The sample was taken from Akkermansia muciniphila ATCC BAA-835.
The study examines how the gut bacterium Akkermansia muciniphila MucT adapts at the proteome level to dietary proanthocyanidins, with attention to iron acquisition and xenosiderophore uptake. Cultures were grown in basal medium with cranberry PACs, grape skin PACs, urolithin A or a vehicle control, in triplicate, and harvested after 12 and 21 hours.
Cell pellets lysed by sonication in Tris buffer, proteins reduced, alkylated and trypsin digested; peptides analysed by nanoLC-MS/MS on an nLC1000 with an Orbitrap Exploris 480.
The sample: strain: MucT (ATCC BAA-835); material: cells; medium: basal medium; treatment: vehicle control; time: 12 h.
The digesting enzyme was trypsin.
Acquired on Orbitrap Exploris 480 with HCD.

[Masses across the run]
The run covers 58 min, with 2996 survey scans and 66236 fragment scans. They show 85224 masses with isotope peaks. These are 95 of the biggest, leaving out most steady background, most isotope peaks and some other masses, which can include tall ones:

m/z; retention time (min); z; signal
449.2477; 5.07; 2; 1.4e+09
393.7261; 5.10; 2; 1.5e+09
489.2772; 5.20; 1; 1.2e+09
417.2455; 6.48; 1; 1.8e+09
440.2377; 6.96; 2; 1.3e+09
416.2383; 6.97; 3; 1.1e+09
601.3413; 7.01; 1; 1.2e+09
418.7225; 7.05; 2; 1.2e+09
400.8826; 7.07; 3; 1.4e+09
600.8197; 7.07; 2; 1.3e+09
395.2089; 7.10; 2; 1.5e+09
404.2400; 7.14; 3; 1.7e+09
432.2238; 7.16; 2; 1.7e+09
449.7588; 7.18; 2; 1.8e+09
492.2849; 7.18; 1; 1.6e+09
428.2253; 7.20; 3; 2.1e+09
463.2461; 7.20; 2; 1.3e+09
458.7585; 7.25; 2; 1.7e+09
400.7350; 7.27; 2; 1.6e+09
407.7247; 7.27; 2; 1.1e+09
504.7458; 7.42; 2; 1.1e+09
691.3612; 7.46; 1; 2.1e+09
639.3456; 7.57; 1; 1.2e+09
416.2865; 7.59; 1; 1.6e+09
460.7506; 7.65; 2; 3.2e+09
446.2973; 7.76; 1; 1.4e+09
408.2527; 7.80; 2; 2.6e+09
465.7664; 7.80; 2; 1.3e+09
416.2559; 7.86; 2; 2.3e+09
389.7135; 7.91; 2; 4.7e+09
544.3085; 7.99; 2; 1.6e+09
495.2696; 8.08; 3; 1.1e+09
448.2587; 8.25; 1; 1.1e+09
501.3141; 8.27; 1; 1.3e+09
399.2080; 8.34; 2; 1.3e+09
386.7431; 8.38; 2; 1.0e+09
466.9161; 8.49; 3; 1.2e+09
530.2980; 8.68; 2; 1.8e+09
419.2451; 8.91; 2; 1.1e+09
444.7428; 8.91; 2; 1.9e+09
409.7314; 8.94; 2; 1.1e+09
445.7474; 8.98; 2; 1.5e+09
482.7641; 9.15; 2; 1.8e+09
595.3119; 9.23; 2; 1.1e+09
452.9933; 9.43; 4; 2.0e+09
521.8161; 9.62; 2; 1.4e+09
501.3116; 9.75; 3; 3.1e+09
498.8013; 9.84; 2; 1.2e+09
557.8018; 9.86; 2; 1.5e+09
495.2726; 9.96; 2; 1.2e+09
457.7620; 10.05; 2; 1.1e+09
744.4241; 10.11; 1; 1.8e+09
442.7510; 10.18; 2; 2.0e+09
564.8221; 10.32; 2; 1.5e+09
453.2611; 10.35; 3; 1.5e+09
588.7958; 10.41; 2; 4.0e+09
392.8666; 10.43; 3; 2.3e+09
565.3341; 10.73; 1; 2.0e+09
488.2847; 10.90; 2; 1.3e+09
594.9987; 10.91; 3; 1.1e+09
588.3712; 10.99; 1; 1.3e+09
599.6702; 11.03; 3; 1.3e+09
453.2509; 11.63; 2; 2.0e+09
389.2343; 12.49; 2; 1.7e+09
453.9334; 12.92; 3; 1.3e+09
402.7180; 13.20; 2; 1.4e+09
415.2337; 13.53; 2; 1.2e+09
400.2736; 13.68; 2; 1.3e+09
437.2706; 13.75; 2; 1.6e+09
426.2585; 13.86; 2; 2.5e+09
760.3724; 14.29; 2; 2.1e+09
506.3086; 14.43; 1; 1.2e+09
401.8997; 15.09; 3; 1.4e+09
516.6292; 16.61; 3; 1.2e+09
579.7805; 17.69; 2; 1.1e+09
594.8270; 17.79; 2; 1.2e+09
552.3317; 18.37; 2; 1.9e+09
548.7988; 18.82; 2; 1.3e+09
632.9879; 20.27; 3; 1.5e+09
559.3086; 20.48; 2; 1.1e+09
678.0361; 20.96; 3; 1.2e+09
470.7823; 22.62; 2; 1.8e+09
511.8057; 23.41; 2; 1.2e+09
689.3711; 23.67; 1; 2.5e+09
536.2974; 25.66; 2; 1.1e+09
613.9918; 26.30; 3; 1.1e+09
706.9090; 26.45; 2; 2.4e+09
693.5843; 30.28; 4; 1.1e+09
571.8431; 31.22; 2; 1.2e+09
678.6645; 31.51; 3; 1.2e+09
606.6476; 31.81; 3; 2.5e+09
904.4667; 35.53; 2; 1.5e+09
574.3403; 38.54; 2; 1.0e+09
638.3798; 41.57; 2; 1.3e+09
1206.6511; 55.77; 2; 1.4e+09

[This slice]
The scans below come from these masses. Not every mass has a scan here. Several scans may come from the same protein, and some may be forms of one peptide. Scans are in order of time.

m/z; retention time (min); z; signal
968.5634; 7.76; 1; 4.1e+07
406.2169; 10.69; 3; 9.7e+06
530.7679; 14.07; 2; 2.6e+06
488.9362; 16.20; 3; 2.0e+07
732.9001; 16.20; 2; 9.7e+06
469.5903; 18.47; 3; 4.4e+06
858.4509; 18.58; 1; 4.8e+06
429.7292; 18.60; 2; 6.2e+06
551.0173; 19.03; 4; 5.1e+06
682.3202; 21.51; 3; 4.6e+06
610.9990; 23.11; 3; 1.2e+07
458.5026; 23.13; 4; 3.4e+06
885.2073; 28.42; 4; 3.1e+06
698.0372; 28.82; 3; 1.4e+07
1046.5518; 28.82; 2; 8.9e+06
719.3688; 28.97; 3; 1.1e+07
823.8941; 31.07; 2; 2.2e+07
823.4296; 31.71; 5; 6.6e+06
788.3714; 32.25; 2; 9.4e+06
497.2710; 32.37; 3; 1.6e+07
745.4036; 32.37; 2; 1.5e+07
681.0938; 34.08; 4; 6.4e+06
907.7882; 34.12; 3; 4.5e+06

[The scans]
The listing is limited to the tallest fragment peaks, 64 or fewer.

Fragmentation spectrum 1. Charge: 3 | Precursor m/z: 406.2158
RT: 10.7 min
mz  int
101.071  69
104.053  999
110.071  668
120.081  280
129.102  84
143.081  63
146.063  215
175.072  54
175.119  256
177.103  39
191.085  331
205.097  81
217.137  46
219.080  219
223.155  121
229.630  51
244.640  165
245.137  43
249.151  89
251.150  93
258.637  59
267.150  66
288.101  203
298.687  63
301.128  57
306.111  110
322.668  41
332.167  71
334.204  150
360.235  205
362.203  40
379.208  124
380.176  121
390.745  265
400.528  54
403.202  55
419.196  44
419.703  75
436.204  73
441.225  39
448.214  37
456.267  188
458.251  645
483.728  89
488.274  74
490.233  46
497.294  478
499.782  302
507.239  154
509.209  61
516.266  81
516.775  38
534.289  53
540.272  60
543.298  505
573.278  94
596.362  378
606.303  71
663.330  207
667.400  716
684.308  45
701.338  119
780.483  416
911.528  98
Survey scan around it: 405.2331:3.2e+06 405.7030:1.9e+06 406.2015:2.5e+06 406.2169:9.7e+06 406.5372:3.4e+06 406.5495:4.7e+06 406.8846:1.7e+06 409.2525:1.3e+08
Top hit: MSSMLAVHGKR, confident, 99%
Source protein: beta-N-acetylhexosaminidase (Amuc_2019, B2UP58)
Fragment assignments: y1 (175.119), y3 (360.235), y4 (497.294), y4(2+) (249.151), y5 (596.362), y5(2+) (298.687), y6 (667.400), y6(2+) (334.204), y7 (780.483), y7(2+) (390.745), y8 (911.528), y8(2+) (456.267), y9(2+) (499.782), y10(2+) (543.298), b2 (219.080), b3 (306.111), y10-18(2+) (534.289), b3-18 (288.101), a2 (191.085), SS internal (175.072), SML internal (332.167), SMLA internal (403.202), SSML internal (419.196), M immonium (104.053), H immonium (110.071)
Looks chimeric with: HLAGHQDPWR [z=3] - b2 (251.150), b4 (379.208), y3 (458.251), b5 (516.266), y4 (573.278), y5 (701.338)

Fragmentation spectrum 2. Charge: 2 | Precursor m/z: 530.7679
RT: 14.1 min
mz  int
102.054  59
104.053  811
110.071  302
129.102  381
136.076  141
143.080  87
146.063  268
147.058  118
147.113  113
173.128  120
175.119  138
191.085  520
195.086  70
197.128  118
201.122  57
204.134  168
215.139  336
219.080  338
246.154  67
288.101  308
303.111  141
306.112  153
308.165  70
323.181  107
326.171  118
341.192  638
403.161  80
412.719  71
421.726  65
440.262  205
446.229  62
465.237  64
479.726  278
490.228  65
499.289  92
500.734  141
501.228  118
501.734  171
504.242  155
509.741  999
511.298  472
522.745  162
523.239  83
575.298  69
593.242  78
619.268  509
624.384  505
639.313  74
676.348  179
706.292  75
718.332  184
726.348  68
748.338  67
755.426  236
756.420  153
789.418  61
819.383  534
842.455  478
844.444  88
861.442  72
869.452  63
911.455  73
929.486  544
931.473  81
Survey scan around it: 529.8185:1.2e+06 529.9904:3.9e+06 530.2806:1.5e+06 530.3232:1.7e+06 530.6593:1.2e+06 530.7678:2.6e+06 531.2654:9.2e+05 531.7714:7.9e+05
Compared with scan 1, this peptide measures about 156.10 Da lighter. The peaks in common include that scan's b2 and b3. Shifted by that mass: that scan's y3 to 204.134 (y2 here), y4 to 341.192 (y3 here), y5 to 440.262 (y4 here), y6 to 511.298 (y5 here), y7 to 624.384 (y6 here).
Top hit: MSSMLAVHGK, confident, 99%
Source protein: beta-N-acetylhexosaminidase (Amuc_2019, B2UP58)
Fragment assignments: y1 (147.113), y2 (204.134), y3 (341.192), y4 (440.262), y5 (511.298), y6 (624.384), y7 (755.426), y8 (842.455), y9 (929.486), b2 (219.080), b3 (306.112), y1-18 (129.102), y3-18 (323.181), b3-18 (288.101), a2 (191.085), HG internal (195.086), M immonium (104.053), H immonium (110.071)
Looks chimeric with: EITVDEEAR [z=2] - y1 (175.119), y2 (246.154), y4 (504.242), y5 (619.268), y6 (718.332), y7 (819.383)

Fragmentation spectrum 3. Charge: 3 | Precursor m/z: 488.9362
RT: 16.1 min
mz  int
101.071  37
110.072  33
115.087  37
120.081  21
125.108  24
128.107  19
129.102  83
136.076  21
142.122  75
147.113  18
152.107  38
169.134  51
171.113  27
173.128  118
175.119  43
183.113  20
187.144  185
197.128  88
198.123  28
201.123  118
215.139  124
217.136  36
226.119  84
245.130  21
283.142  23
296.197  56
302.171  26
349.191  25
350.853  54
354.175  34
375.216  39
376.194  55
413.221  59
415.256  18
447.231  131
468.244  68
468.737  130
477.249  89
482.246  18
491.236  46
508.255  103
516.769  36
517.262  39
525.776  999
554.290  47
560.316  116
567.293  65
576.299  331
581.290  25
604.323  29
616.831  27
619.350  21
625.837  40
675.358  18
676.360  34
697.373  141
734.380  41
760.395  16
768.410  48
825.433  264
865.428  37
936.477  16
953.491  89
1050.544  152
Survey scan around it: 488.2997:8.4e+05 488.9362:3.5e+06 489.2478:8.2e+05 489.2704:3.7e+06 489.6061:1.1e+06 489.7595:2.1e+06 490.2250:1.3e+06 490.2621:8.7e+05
Top hit: LTVTPQGAHLASGGR, confident, 99%
Source protein: beta-N-acetylhexosaminidase (Amuc_2019, B2UP58)
Fragment assignments: y1 (175.119), y4 (376.194), y5 (447.231), y6 (560.316), y7 (697.373), y7(2+) (349.191), y9 (825.433), y9(2+) (413.221), y10 (953.491), y10(2+) (477.249), y11 (1050.544), y11(2+) (525.776), y12(2+) (576.299), y13(2+) (625.837), y14(2+) (676.360), b2 (215.139), b4 (415.256), y10-18(2+) (468.244), y10-17(2+) (468.737), y11-18(2+) (516.769), y11-17(2+) (517.262), y12-18(2+) (567.293), y13-18(2+) (616.831), b2-18 (197.128), b3-18 (296.197), a2 (187.144), TV-28 internal (173.128), TV-18 internal (183.113), PQ-28 internal (198.123), TV internal (201.123), PQ internal (226.119), PQG internal (283.142), TVT internal (302.171), PQGA internal (354.175), PQGAH internal (491.236), PQGAHL internal (604.323), Q immonium (101.071), H immonium (110.072)

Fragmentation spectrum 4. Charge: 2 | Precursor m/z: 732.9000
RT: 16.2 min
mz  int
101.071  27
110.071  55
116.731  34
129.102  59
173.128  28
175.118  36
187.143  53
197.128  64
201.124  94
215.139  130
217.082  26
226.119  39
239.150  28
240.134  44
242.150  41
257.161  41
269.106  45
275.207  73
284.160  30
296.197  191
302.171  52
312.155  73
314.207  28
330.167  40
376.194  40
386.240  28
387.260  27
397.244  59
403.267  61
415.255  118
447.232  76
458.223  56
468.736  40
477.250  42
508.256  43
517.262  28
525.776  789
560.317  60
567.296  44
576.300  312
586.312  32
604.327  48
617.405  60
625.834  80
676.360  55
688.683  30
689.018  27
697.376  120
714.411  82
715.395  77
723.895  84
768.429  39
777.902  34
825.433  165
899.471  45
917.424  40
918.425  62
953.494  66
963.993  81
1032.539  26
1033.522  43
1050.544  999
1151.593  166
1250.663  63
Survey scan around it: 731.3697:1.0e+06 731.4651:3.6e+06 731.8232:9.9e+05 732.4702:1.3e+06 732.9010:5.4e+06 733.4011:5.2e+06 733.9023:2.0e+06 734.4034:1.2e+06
The same neutral mass as scan 3, at another charge and at about the same time. Recurring here: that scan's y9, y10, y10(2+), y11, y11(2+), y12(2+), y13(2+) and y14(2+).
Top hit: LTVTPQGAHLASGGR, confident, 99%
Source protein: beta-N-acetylhexosaminidase (Amuc_2019, B2UP58)
Fragment assignments: y1 (175.118), y4 (376.194), y5 (447.232), y6 (560.317), y9 (825.433), y10 (953.494), y10(2+) (477.250), y11 (1050.544), y11(2+) (525.776), y12 (1151.593), y12(2+) (576.300), y13 (1250.663), y13(2+) (625.834), y14(2+) (676.360), b2 (215.139), b3 (314.207), b4 (415.255), b8 (768.429), y10-17(2+) (468.736), y11-18 (1032.539), y11-17 (1033.522), y11-17(2+) (517.262), y12-18(2+) (567.296), b2-18 (197.128), b3-18 (296.197), b4-18 (397.244), a2 (187.143), a4 (387.260), prec-18(2+) (723.895), TV-28 internal (173.128), TV internal (201.124), PQ internal (226.119), TVT-18 internal (284.160), TVT internal (302.171), Q immonium (101.071), H immonium (110.071)

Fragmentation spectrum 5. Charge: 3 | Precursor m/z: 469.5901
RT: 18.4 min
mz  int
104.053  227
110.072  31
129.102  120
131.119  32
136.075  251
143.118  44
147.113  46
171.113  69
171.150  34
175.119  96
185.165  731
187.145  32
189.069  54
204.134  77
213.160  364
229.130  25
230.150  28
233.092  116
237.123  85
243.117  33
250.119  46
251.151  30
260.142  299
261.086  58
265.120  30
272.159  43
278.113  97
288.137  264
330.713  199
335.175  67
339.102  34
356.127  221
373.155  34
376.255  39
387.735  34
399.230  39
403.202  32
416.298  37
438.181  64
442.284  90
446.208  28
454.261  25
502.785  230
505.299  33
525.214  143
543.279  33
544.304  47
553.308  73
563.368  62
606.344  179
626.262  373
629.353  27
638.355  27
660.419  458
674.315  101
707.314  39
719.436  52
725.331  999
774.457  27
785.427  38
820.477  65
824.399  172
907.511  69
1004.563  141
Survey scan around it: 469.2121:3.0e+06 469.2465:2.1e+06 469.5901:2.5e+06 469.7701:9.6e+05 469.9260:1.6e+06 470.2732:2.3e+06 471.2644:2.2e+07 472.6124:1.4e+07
Top hit: MGLTPSTITETKK, confident, 99%
Source protein: beta-N-acetylhexosaminidase (Amuc_2019, B2UP58)
Fragment assignments: y1 (147.113), y3 (376.255), y4 (505.299), y5 (606.344), y6 (719.436), y7 (820.477), y8 (907.511), y8(2+) (454.261), y9 (1004.563), y9(2+) (502.785), y10(2+) (553.308), y12(2+) (638.355), b2 (189.069), b4 (403.202), y1-18 (129.102), y10-18(2+) (544.304), y12-18(2+) (629.353), M immonium (104.053)
Looks chimeric with: IVVTSCMGK [z=2] - y2 (204.134), b2 (213.160), y3 (335.175), y4 (438.181), y5 (525.214), y6 (626.262), y7 (725.331), y8 (824.399)

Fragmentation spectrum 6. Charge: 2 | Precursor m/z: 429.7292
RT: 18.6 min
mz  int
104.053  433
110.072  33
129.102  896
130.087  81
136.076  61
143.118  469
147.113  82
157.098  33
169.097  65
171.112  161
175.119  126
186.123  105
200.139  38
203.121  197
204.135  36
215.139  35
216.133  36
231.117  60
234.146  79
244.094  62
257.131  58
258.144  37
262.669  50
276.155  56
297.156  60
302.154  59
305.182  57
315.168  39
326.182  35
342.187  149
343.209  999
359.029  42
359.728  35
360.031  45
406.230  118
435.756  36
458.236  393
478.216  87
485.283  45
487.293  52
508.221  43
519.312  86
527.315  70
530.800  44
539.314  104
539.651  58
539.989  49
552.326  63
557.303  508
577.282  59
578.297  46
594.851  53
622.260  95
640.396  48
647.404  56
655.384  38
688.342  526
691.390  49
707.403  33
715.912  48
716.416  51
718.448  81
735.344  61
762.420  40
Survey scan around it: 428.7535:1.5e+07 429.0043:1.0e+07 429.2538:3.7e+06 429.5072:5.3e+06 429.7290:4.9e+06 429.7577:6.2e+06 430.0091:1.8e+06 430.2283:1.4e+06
Top hit: GLMVDPAR, confident, 99%
Source protein: beta-N-acetylhexosaminidase (Amuc_2019, B2UP58)
Fragment assignments: y1 (175.119), y3 (343.209), y4 (458.236), y5 (557.303), y6 (688.342), b2 (171.112), b3 (302.154), y3-17 (326.182), a2 (143.118), PA internal (169.097), MV-28 internal (203.121), MV internal (231.117), M immonium (104.053)
Looks chimeric with: VGKELKDQVAKLTASK [z=4] - y1 (147.113), b2 (157.098), y2 (234.146), y3 (305.182), y4 (406.230), y5 (519.312), b5 (527.315), y6 (647.404), y7 (718.448)

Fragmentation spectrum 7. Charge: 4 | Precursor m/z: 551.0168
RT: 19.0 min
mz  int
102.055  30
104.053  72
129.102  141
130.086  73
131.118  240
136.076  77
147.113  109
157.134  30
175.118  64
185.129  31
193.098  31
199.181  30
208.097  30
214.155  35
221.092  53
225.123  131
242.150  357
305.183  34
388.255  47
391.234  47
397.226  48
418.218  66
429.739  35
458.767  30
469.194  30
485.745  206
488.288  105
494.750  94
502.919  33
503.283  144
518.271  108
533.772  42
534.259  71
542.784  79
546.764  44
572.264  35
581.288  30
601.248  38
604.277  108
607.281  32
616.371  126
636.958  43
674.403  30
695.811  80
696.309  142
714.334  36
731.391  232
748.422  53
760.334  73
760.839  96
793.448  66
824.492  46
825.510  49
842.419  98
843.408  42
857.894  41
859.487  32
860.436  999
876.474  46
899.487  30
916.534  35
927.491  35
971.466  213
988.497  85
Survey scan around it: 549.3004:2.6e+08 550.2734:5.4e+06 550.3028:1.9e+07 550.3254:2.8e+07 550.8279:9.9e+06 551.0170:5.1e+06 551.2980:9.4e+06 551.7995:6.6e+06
Top hit: RFNYDMERTKENEPPFK, fairly confident, 90%
Source protein: beta-N-acetylhexosaminidase (Amuc_2019, B2UP58)
Fragment assignments: y1 (147.113), y3 (391.234), y4 (488.288), y8 (988.497), y8(2+) (494.750), b3 (418.218), b4 (581.288), b5 (696.309), b9(2+) (607.281), b14(3+) (604.277), y1-18 (129.102), y1-17 (130.086), y6-17 (714.334), y7-18 (842.419), y8-17 (971.466), y8-18(2+) (485.745), prec-17(4+) (546.764), E immonium (102.055), M immonium (104.053), Y immonium (136.076)
Looks chimeric with: LQEDIDQIK [z=2] - b2 (242.150), y3 (388.255), y4 (503.283), y6 (731.391), y7 (860.436)

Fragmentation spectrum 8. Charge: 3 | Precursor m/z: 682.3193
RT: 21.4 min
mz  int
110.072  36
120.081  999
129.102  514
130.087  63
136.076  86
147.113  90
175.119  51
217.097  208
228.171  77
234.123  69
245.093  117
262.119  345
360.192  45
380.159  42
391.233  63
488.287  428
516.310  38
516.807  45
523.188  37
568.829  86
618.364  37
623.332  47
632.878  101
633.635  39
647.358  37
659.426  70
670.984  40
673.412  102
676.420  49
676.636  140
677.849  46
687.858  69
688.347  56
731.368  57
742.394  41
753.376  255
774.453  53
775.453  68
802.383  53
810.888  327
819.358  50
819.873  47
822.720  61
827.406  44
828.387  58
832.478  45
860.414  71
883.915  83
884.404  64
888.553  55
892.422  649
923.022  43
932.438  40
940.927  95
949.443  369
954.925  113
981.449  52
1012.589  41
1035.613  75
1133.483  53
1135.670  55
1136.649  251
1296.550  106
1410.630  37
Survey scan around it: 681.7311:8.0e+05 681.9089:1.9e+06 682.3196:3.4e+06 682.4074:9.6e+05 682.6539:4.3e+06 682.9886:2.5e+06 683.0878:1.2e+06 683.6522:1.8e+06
Against scan 7, this peptide measures about 156.10 Da lighter. Recurring here: that scan's y1, y3 and y4. Moved by the same mass: scan 7's b3 to 262.119 (b2 here).
Top hit: FNYDMERTKENEPPFK, confident, 99%
Source protein: beta-N-acetylhexosaminidase (Amuc_2019, B2UP58)
Fragment assignments: y1 (147.113), y3 (391.233), y4 (488.287), y6 (731.368), y7 (860.414), y10(2+) (623.332), y11(2+) (687.858), y12(2+) (753.376), y13(2+) (810.888), y14(2+) (892.422), y15(2+) (949.443), b2 (262.119), y1-18 (129.102), y1-17 (130.087), y14-17(2+) (883.915), b2-17 (245.093), b4-17 (523.188), b15-18(2+) (940.927), a2 (234.123), F immonium (120.081), Y immonium (136.076)

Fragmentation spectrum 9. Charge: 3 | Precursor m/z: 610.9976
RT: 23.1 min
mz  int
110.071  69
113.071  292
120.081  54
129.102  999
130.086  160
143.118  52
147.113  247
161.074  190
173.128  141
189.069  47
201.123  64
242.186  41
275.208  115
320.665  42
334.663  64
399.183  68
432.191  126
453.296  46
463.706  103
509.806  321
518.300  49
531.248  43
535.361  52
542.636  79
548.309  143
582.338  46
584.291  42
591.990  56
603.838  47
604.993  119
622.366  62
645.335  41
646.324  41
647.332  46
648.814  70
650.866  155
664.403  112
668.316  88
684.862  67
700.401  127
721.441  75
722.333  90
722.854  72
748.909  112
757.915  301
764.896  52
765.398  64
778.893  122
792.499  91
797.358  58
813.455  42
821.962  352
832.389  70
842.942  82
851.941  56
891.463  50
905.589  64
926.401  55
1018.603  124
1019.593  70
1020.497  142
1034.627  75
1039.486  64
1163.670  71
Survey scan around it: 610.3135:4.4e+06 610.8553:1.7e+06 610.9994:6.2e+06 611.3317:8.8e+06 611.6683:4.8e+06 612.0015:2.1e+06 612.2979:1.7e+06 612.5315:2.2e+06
Top hit: GMKDVHEELKEFIKK, confident, 99%
Source protein: beta-N-acetylhexosaminidase (Amuc_2019, B2UP58)
Fragment assignments: y1 (147.113), y2 (275.208), y4 (535.361), y5 (664.403), y6 (792.499), y7 (905.589), y7(2+) (453.296), y8 (1034.627), y9 (1163.670), y9(2+) (582.338), y10(2+) (650.866), y11(2+) (700.401), y12(2+) (757.915), y13(2+) (821.962), y13(3+) (548.309), y14(3+) (591.990), b2 (189.069), b4 (432.191), b6 (668.316), b6(2+) (334.663), b7 (797.358), b7(2+) (399.183), b8 (926.401), b8(2+) (463.706), b9 (1039.486), b10(2+) (584.291), b11(2+) (648.814), b13(2+) (778.893), b14(2+) (842.942), y1-18 (129.102), y1-17 (130.086), y12-18(2+) (748.909), y13-17(2+) (813.455), a2 (161.074), prec-18(3+) (604.993), LK internal (242.186), LKEF internal (518.300), H immonium (110.071), F immonium (120.081)

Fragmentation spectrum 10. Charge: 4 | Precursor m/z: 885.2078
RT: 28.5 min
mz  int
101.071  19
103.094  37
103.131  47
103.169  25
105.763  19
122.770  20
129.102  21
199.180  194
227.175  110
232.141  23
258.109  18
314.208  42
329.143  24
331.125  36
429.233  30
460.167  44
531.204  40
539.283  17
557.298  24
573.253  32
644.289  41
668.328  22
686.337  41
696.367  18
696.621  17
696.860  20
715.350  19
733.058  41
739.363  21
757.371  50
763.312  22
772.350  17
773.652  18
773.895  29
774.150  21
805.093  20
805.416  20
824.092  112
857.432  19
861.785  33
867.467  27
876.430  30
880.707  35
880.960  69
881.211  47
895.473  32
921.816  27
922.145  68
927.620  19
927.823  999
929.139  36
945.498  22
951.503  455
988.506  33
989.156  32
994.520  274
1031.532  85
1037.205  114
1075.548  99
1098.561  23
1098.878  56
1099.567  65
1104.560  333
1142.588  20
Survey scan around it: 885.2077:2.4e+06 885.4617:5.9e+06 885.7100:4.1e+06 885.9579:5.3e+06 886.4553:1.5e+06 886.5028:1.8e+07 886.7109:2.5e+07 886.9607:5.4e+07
Top hit: LLSDQEAPTLGTDAYRLTVTPQGAHLASGGREGR, fairly confident, 90%
Source protein: beta-N-acetylhexosaminidase (Amuc_2019, B2UP58)
Fragment assignments: y2 (232.141), y14(2+) (696.860), y21(3+) (733.058), y23(3+) (805.093), y24(3+) (824.092), y25(3+) (861.785), y26(3+) (895.473), y27(3+) (927.823), y28(3+) (951.503), y29(3+) (994.520), y30(3+) (1037.205), y31(3+) (1075.548), y32(3+) (1104.560), b2 (227.175), b3 (314.208), b4 (429.233), b5 (557.298), b6 (686.337), b7 (757.371), b5-18 (539.283), b6-18 (668.328), b7-18 (739.363), b16-18(2+) (857.432), a2 (199.180), prec-18(4+) (880.707), prec-17(4+) (880.960), QE internal (258.109), SDQ internal (331.125), SDQE internal (460.167), Q immonium (101.071), prec-17(4+) 13C (881.211)

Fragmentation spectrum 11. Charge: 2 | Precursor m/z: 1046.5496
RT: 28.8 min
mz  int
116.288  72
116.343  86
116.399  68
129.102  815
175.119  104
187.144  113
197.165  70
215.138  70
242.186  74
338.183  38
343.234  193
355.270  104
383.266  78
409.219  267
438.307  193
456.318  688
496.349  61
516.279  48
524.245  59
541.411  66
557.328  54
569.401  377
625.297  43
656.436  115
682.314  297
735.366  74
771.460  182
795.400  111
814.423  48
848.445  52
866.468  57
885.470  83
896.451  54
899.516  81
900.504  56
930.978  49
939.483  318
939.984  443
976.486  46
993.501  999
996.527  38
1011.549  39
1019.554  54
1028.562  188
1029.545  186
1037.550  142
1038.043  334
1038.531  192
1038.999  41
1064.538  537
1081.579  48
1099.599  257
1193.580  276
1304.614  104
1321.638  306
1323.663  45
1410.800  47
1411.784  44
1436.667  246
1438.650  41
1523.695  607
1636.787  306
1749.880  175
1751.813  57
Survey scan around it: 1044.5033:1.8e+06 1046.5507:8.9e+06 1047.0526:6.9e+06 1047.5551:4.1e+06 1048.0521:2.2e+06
Top hit: TLKLLSDQEAPTLGTDAYR, confident, 99%
Source protein: beta-N-acetylhexosaminidase (Amuc_2019, B2UP58)
Fragment assignments: y1 (175.119), y2 (338.183), y3 (409.219), y4 (524.245), y5 (625.297), y6 (682.314), y7 (795.400), y8 (896.451), y9 (993.501), y10 (1064.538), y11 (1193.580), y12 (1321.638), y13 (1436.667), y14 (1523.695), y15 (1636.787), y16 (1749.880), y17(2+) (939.483), b2 (215.138), b3 (343.234), b4 (456.318), b5 (569.401), b6 (656.436), b7 (771.460), b8 (899.516), b9 (1028.562), b10 (1099.599), y12-17 (1304.614), y17-17(2+) (930.978), b4-18 (438.307), b10-18 (1081.579), a2 (187.144), prec-18(2+) (1037.550), prec-17(2+) (1038.043), LK internal (242.186), LKL internal (355.270), y17(2+) 13C (939.984)

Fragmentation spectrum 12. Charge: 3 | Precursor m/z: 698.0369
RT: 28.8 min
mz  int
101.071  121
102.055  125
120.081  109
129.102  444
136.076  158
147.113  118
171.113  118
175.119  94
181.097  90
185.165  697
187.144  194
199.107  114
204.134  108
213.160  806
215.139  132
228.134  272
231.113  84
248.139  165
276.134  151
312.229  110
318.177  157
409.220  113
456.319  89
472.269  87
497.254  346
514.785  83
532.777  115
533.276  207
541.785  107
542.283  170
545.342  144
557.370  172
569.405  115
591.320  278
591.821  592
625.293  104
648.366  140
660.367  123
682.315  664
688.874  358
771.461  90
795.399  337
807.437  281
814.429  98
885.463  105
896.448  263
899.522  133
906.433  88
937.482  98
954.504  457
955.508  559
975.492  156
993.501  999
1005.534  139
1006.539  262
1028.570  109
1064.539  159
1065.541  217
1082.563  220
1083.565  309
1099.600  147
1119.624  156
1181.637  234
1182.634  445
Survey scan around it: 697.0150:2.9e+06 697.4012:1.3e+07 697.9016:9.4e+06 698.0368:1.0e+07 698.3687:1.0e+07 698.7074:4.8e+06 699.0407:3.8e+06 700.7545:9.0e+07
The same neutral mass as scan 11, at another charge and at about the same time. Shared peaks include scan 11's y1, y3, y5, y6, y7, y8, y9 and y10.
Top hit: TLKLLSDQEAPTLGTDAYR, confident, 99%
Source protein: beta-N-acetylhexosaminidase (Amuc_2019, B2UP58)
Fragment assignments: y1 (175.119), y3 (409.220), y5 (625.293), y6 (682.315), y7 (795.399), y8 (896.448), y9 (993.501), y9(2+) (497.254), y10 (1064.539), y10(2+) (532.777), b2 (215.139), b4 (456.319), b5 (569.405), b7 (771.461), b8 (899.522), b9 (1028.570), b9(2+) (514.785), b10 (1099.600), y9-18 (975.492), b10-17(2+) (541.785), a2 (187.144), Q immonium (101.071), E immonium (102.055), Y immonium (136.076)
Looks chimeric with: VIVQFFDKVNGK [z=2] - y1 (147.113), y2 (204.134), b2 (213.160), b3 (312.229), y3 (318.177), y5 (545.342), y6 (660.367), y7 (807.437), y8 (954.504), y9 (1082.563), y10 (1181.637)

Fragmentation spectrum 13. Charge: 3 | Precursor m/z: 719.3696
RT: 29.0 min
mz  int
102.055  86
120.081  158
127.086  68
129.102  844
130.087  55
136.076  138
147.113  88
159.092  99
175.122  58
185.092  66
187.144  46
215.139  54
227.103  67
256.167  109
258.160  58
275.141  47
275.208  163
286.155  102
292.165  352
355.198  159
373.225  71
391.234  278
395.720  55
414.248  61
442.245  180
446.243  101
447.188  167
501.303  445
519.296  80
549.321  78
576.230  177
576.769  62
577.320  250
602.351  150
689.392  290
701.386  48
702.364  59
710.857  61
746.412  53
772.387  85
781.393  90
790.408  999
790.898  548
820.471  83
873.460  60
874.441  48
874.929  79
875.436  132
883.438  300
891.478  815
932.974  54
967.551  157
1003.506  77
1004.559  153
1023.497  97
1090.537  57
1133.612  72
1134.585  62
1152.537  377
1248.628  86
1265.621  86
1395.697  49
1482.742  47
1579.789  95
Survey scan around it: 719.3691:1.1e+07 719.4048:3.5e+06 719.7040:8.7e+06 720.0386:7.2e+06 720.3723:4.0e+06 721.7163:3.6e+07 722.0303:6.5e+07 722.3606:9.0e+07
Top hit: TTTLEKSYELDPAFGK(ac)TGR, doubtful, 30%; alternatively AVEQIRSRFDGDTEQYLK via the M+1 peak, doubtful, 25%
Source protein: a variant or close relative of beta-N-acetylhexosaminidase (Amuc_2019, B2UP58), if the peptide is right
Fragment assignments for the first candidate: y1 (175.122), y12 (1395.697), y13 (1482.742), b2-18 (185.092), E immonium (102.055), F immonium (120.081), Y immonium (136.076)

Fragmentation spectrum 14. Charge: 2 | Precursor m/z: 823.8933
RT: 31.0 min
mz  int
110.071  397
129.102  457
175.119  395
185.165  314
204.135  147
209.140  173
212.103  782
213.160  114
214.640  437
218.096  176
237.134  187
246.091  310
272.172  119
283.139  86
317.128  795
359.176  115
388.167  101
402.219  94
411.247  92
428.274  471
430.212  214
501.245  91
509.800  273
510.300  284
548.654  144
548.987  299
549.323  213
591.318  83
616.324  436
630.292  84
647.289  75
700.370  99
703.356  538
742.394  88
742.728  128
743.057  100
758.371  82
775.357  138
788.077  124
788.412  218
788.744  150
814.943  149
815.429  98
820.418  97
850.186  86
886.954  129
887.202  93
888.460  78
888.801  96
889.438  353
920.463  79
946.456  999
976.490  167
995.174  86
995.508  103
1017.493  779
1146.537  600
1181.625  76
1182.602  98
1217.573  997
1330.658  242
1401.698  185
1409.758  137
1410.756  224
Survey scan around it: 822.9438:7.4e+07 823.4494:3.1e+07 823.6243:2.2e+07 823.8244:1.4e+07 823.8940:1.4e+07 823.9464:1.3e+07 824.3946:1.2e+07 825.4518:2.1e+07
Top hit: AC(pam)AIAEAGWSPMNVR, leaning, 75%
Source protein: beta-N-acetylhexosaminidase (Amuc_2019, B2UP58), if the peptide is right
Fragment assignments: y1 (175.119), y5 (616.324), y6 (703.356), y7 (889.438), y8 (946.456), y9 (1017.493), y10 (1146.537), y11 (1217.573), y12 (1330.658), y13 (1401.698), b2 (246.091), b3 (317.128), b4 (430.212), b5 (501.245), b6 (630.292), a2 (218.096), a4 (402.219), C(pam)AI internal (359.176)

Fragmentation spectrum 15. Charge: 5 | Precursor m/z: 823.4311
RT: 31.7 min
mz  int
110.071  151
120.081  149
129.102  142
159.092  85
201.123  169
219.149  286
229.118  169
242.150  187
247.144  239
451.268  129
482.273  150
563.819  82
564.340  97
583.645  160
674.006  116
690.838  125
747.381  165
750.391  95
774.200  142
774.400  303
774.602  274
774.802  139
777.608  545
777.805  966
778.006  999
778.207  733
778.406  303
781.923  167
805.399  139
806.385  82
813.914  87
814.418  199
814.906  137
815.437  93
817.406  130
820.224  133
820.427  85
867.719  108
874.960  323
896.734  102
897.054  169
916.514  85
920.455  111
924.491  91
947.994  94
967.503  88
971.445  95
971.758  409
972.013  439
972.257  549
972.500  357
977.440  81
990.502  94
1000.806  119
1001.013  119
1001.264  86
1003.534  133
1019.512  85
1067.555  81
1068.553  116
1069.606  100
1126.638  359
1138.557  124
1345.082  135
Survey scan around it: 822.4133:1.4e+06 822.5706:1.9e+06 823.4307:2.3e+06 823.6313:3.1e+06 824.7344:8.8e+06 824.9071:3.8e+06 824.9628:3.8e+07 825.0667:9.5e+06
Top hit: LDPAYGRPEKETNHITGVQGTVWGEHLPTLNHILYR via the M+1 peak, leaning, 80%; alternatively LDPAYGRPEKETN(deam)HITGVQGTVWGEHLPTLNHILYR, doubtful, 10%
Source protein: beta-N-acetylhexosaminidase (Amuc_2019, B2UP58)
Fragment assignments for the first candidate: y3 (451.268), y4 (564.340), y6 (815.437), y9 (1126.638), y9(2+) (563.819), y13(2+) (781.923), y14(2+) (874.960), y14(3+) (583.645), y15(2+) (924.491), y17(2+) (1003.534), y18(2+) (1067.555), y34(5+) (777.608), b2 (229.118), a2 (201.123), H immonium (110.071), W immonium (159.092), y34(5+) 13C (777.805), y34(5+) 13C2 (778.006), y34(5+) 13C3 (778.207)

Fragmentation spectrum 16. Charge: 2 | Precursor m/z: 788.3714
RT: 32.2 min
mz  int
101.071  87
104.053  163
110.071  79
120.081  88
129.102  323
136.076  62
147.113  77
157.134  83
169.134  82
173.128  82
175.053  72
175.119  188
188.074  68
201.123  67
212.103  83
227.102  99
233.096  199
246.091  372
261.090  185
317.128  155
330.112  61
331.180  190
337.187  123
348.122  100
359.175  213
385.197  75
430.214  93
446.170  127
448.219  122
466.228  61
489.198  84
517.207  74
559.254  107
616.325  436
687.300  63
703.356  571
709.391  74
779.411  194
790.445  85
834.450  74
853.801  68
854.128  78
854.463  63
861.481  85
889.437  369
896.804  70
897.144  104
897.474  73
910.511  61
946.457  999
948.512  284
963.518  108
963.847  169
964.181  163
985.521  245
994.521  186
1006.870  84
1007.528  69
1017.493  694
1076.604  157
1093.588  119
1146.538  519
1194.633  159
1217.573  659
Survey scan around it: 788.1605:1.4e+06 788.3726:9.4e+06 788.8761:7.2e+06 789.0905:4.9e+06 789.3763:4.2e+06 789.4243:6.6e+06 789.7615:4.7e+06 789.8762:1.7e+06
Top hit: ACAIAEAGWSPMNVR, confident, 99%
Source protein: beta-N-acetylhexosaminidase (Amuc_2019, B2UP58)
Fragment assignments: y1 (175.119), y5 (616.325), y6 (703.356), y7 (889.437), y8 (946.457), y9 (1017.493), y10 (1146.538), y11 (1217.573), b2 (175.053), b3 (246.091), b4 (359.175), b5 (430.214), b6 (559.254), a4 (331.180), M immonium (104.053)

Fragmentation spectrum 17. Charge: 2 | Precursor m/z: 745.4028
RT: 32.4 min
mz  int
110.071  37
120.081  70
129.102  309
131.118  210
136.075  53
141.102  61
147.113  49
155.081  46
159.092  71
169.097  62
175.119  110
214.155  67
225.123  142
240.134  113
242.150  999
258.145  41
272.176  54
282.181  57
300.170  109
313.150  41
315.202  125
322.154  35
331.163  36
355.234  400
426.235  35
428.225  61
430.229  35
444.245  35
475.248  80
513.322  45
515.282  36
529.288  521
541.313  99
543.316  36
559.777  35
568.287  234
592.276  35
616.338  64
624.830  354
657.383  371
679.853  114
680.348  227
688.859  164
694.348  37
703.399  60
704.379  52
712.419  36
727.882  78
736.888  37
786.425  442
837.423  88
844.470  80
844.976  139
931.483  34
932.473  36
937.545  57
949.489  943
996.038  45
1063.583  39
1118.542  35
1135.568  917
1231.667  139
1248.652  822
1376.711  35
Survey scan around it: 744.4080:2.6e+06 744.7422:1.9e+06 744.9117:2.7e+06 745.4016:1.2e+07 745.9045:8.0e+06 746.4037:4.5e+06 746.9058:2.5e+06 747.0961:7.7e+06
Top hit: IQLWYEKPWAR, confident, 99%
Source protein: beta-N-acetylhexosaminidase (Amuc_2019, B2UP58)
Fragment assignments: y1 (175.119), y4 (529.288), y5 (657.383), y6 (786.425), y7 (949.489), y7(2+) (475.248), y8 (1135.568), y8(2+) (568.287), y9 (1248.652), y9(2+) (624.830), y10 (1376.711), y10(2+) (688.859), b2 (242.150), b3 (355.234), b4 (541.313), b5 (704.379), y7-18 (931.483), y8-17 (1118.542), y8-17(2+) (559.777), y10-18(2+) (679.853), y10-17(2+) (680.348), b2-17 (225.123), a2 (214.155), a4 (513.322), prec-17(2+) (736.888), EK-18 internal (240.134), EK internal (258.145), LW-28 internal (272.176), LW internal (300.170), LWYE internal (592.276), Y immonium (136.075), W immonium (159.092)

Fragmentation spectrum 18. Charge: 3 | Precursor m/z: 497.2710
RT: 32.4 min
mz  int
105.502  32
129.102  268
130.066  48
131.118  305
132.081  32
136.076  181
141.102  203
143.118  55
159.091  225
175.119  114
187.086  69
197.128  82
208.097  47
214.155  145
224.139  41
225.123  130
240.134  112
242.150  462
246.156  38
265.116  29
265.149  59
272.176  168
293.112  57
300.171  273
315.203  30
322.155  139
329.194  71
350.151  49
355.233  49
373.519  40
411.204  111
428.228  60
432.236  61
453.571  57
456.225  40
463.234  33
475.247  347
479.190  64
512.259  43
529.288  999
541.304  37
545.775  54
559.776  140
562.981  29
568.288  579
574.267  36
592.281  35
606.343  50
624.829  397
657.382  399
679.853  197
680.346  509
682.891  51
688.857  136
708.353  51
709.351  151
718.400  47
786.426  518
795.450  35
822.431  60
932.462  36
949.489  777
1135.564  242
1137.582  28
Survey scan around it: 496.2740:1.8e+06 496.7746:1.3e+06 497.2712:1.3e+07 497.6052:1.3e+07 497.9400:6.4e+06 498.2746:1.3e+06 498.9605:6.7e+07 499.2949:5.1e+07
The same neutral mass as scan 17, in a different charge state and at about the same time. Shared peaks include that scan's y5, y6, y7, y7(2+), y8, y8(2+), y9(2+) and y10(2+).
Top hit: IQLWYEKPWAR, confident, 99%
Source protein: beta-N-acetylhexosaminidase (Amuc_2019, B2UP58)
Fragment assignments: y1 (175.119), y2 (246.156), y3 (432.236), y4 (529.288), y4(2+) (265.149), y5 (657.382), y5(2+) (329.194), y6 (786.426), y7 (949.489), y7(2+) (475.247), y8 (1135.564), y8(2+) (568.288), y9(2+) (624.829), y10(2+) (688.857), b2 (242.150), b3 (355.233), y4-17 (512.259), y7-17 (932.462), y8-17(2+) (559.776), y10-18(2+) (679.853), y10-17(2+) (680.346), b2-18 (224.139), b2-17 (225.123), a2 (214.155), YE-28 internal (265.116), LW-28 internal (272.176), YE internal (293.112), LW internal (300.171), WY-28 internal (322.155), WY internal (350.151), QLW internal (428.228), LWY internal (463.234), WYE internal (479.190), Y immonium (136.076), W immonium (159.091)

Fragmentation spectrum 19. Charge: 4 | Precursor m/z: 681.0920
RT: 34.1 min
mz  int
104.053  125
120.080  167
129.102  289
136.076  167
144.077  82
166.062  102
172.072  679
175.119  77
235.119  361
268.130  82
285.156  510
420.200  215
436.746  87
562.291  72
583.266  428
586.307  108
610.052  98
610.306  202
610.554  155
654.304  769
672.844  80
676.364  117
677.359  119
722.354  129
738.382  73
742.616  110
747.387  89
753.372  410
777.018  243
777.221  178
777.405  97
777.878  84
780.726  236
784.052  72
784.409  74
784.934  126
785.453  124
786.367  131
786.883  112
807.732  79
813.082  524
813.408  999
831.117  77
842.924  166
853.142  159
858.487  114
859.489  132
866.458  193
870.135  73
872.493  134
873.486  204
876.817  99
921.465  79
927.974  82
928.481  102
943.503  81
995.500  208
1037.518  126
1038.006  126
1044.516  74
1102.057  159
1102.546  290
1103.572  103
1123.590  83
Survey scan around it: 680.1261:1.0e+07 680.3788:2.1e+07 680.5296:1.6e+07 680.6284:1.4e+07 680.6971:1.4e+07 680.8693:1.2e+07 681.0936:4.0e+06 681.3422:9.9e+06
Top hit: NGIPHEGMYTKQELKELVAYCAAR, confident, 99%
Source protein: beta-N-acetylhexosaminidase (Amuc_2019, B2UP58)
Fragment assignments: y1 (175.119), y4 (420.200), y5 (583.266), y6 (654.304), y7 (753.372), y8 (866.458), y9 (995.500), y10 (1123.590), y10(2+) (562.291), y13(2+) (747.387), y16(2+) (943.503), y18(2+) (1037.518), y19(2+) (1102.057), y20(3+) (780.726), y21(3+) (813.082), y21(4+) (610.052), b2 (172.072), b3 (285.156), y13-18(2+) (738.382), b3-17 (268.130), a2 (144.077), PH internal (235.119), M immonium (104.053), Y immonium (136.076), y21(4+) 13C (610.306), y21(4+) 13C2 (610.554)

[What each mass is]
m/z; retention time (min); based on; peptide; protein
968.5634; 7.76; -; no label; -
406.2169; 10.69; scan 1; MSSMLAVHGKR; beta-N-acetylhexosaminidase (B2UP58)
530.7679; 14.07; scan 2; MSSMLAVHGK; beta-N-acetylhexosaminidase (B2UP58)
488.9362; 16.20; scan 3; LTVTPQGAHLASGGR; beta-N-acetylhexosaminidase (B2UP58)
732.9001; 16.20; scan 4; LTVTPQGAHLASGGR; beta-N-acetylhexosaminidase (B2UP58)
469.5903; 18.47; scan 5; MGLTPSTITETKK; beta-N-acetylhexosaminidase (B2UP58)
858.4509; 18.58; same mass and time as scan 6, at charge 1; GLMVDPAR; beta-N-acetylhexosaminidase (B2UP58)
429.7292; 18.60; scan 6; GLMVDPAR; beta-N-acetylhexosaminidase (B2UP58)
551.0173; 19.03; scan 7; RFNYDMERTKENEPPFK; beta-N-acetylhexosaminidase (B2UP58)
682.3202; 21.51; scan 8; FNYDMERTKENEPPFK; beta-N-acetylhexosaminidase (B2UP58)
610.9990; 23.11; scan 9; GMKDVHEELKEFIKK; beta-N-acetylhexosaminidase (B2UP58)
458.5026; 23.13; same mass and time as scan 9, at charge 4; GMKDVHEELKEFIKK; beta-N-acetylhexosaminidase (B2UP58)
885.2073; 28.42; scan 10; LLSDQEAPTLGTDAYRLTVTPQGAHLASGGREGR; beta-N-acetylhexosaminidase (B2UP58)
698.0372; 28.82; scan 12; TLKLLSDQEAPTLGTDAYR; beta-N-acetylhexosaminidase (B2UP58)
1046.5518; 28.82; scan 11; TLKLLSDQEAPTLGTDAYR; beta-N-acetylhexosaminidase (B2UP58)
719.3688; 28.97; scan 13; TTTLEKSYELDPAFGK(ac)TGR (only a guess); a variant or close relative of beta-N-acetylhexosaminidase (B2UP58), if the peptide is right
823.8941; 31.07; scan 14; AC(pam)AIAEAGWSPMNVR (uncertain); beta-N-acetylhexosaminidase (B2UP58), if the peptide is right
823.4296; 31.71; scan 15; LDPAYGRPEKETNHITGVQGTVWGEHLPTLNHILYR via the M+1 peak (uncertain); beta-N-acetylhexosaminidase (B2UP58)
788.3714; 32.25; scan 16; ACAIAEAGWSPMNVR; beta-N-acetylhexosaminidase (B2UP58)
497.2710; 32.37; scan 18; IQLWYEKPWAR; beta-N-acetylhexosaminidase (B2UP58)
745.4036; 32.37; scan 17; IQLWYEKPWAR; beta-N-acetylhexosaminidase (B2UP58)
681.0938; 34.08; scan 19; NGIPHEGMYTKQELKELVAYCAAR; beta-N-acetylhexosaminidase (B2UP58)
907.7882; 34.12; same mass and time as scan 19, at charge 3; NGIPHEGMYTKQELKELVAYCAAR; beta-N-acetylhexosaminidase (B2UP58)

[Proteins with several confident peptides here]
- Scans 1, 2, 3, 4, 5, 6, 7, 8, 9, 10, 11, 12, 15, 16, 17, 18 and 19: 14 peptides of beta-N-acetylhexosaminidase (Amuc_2019, B2UP58). These scans cover residues 55-91, 127-134, 190-213, 312-348, 363-375, 415-450, 455-469 and 488-504 of its 504 residues. Scans 13 and 14 may belong here too.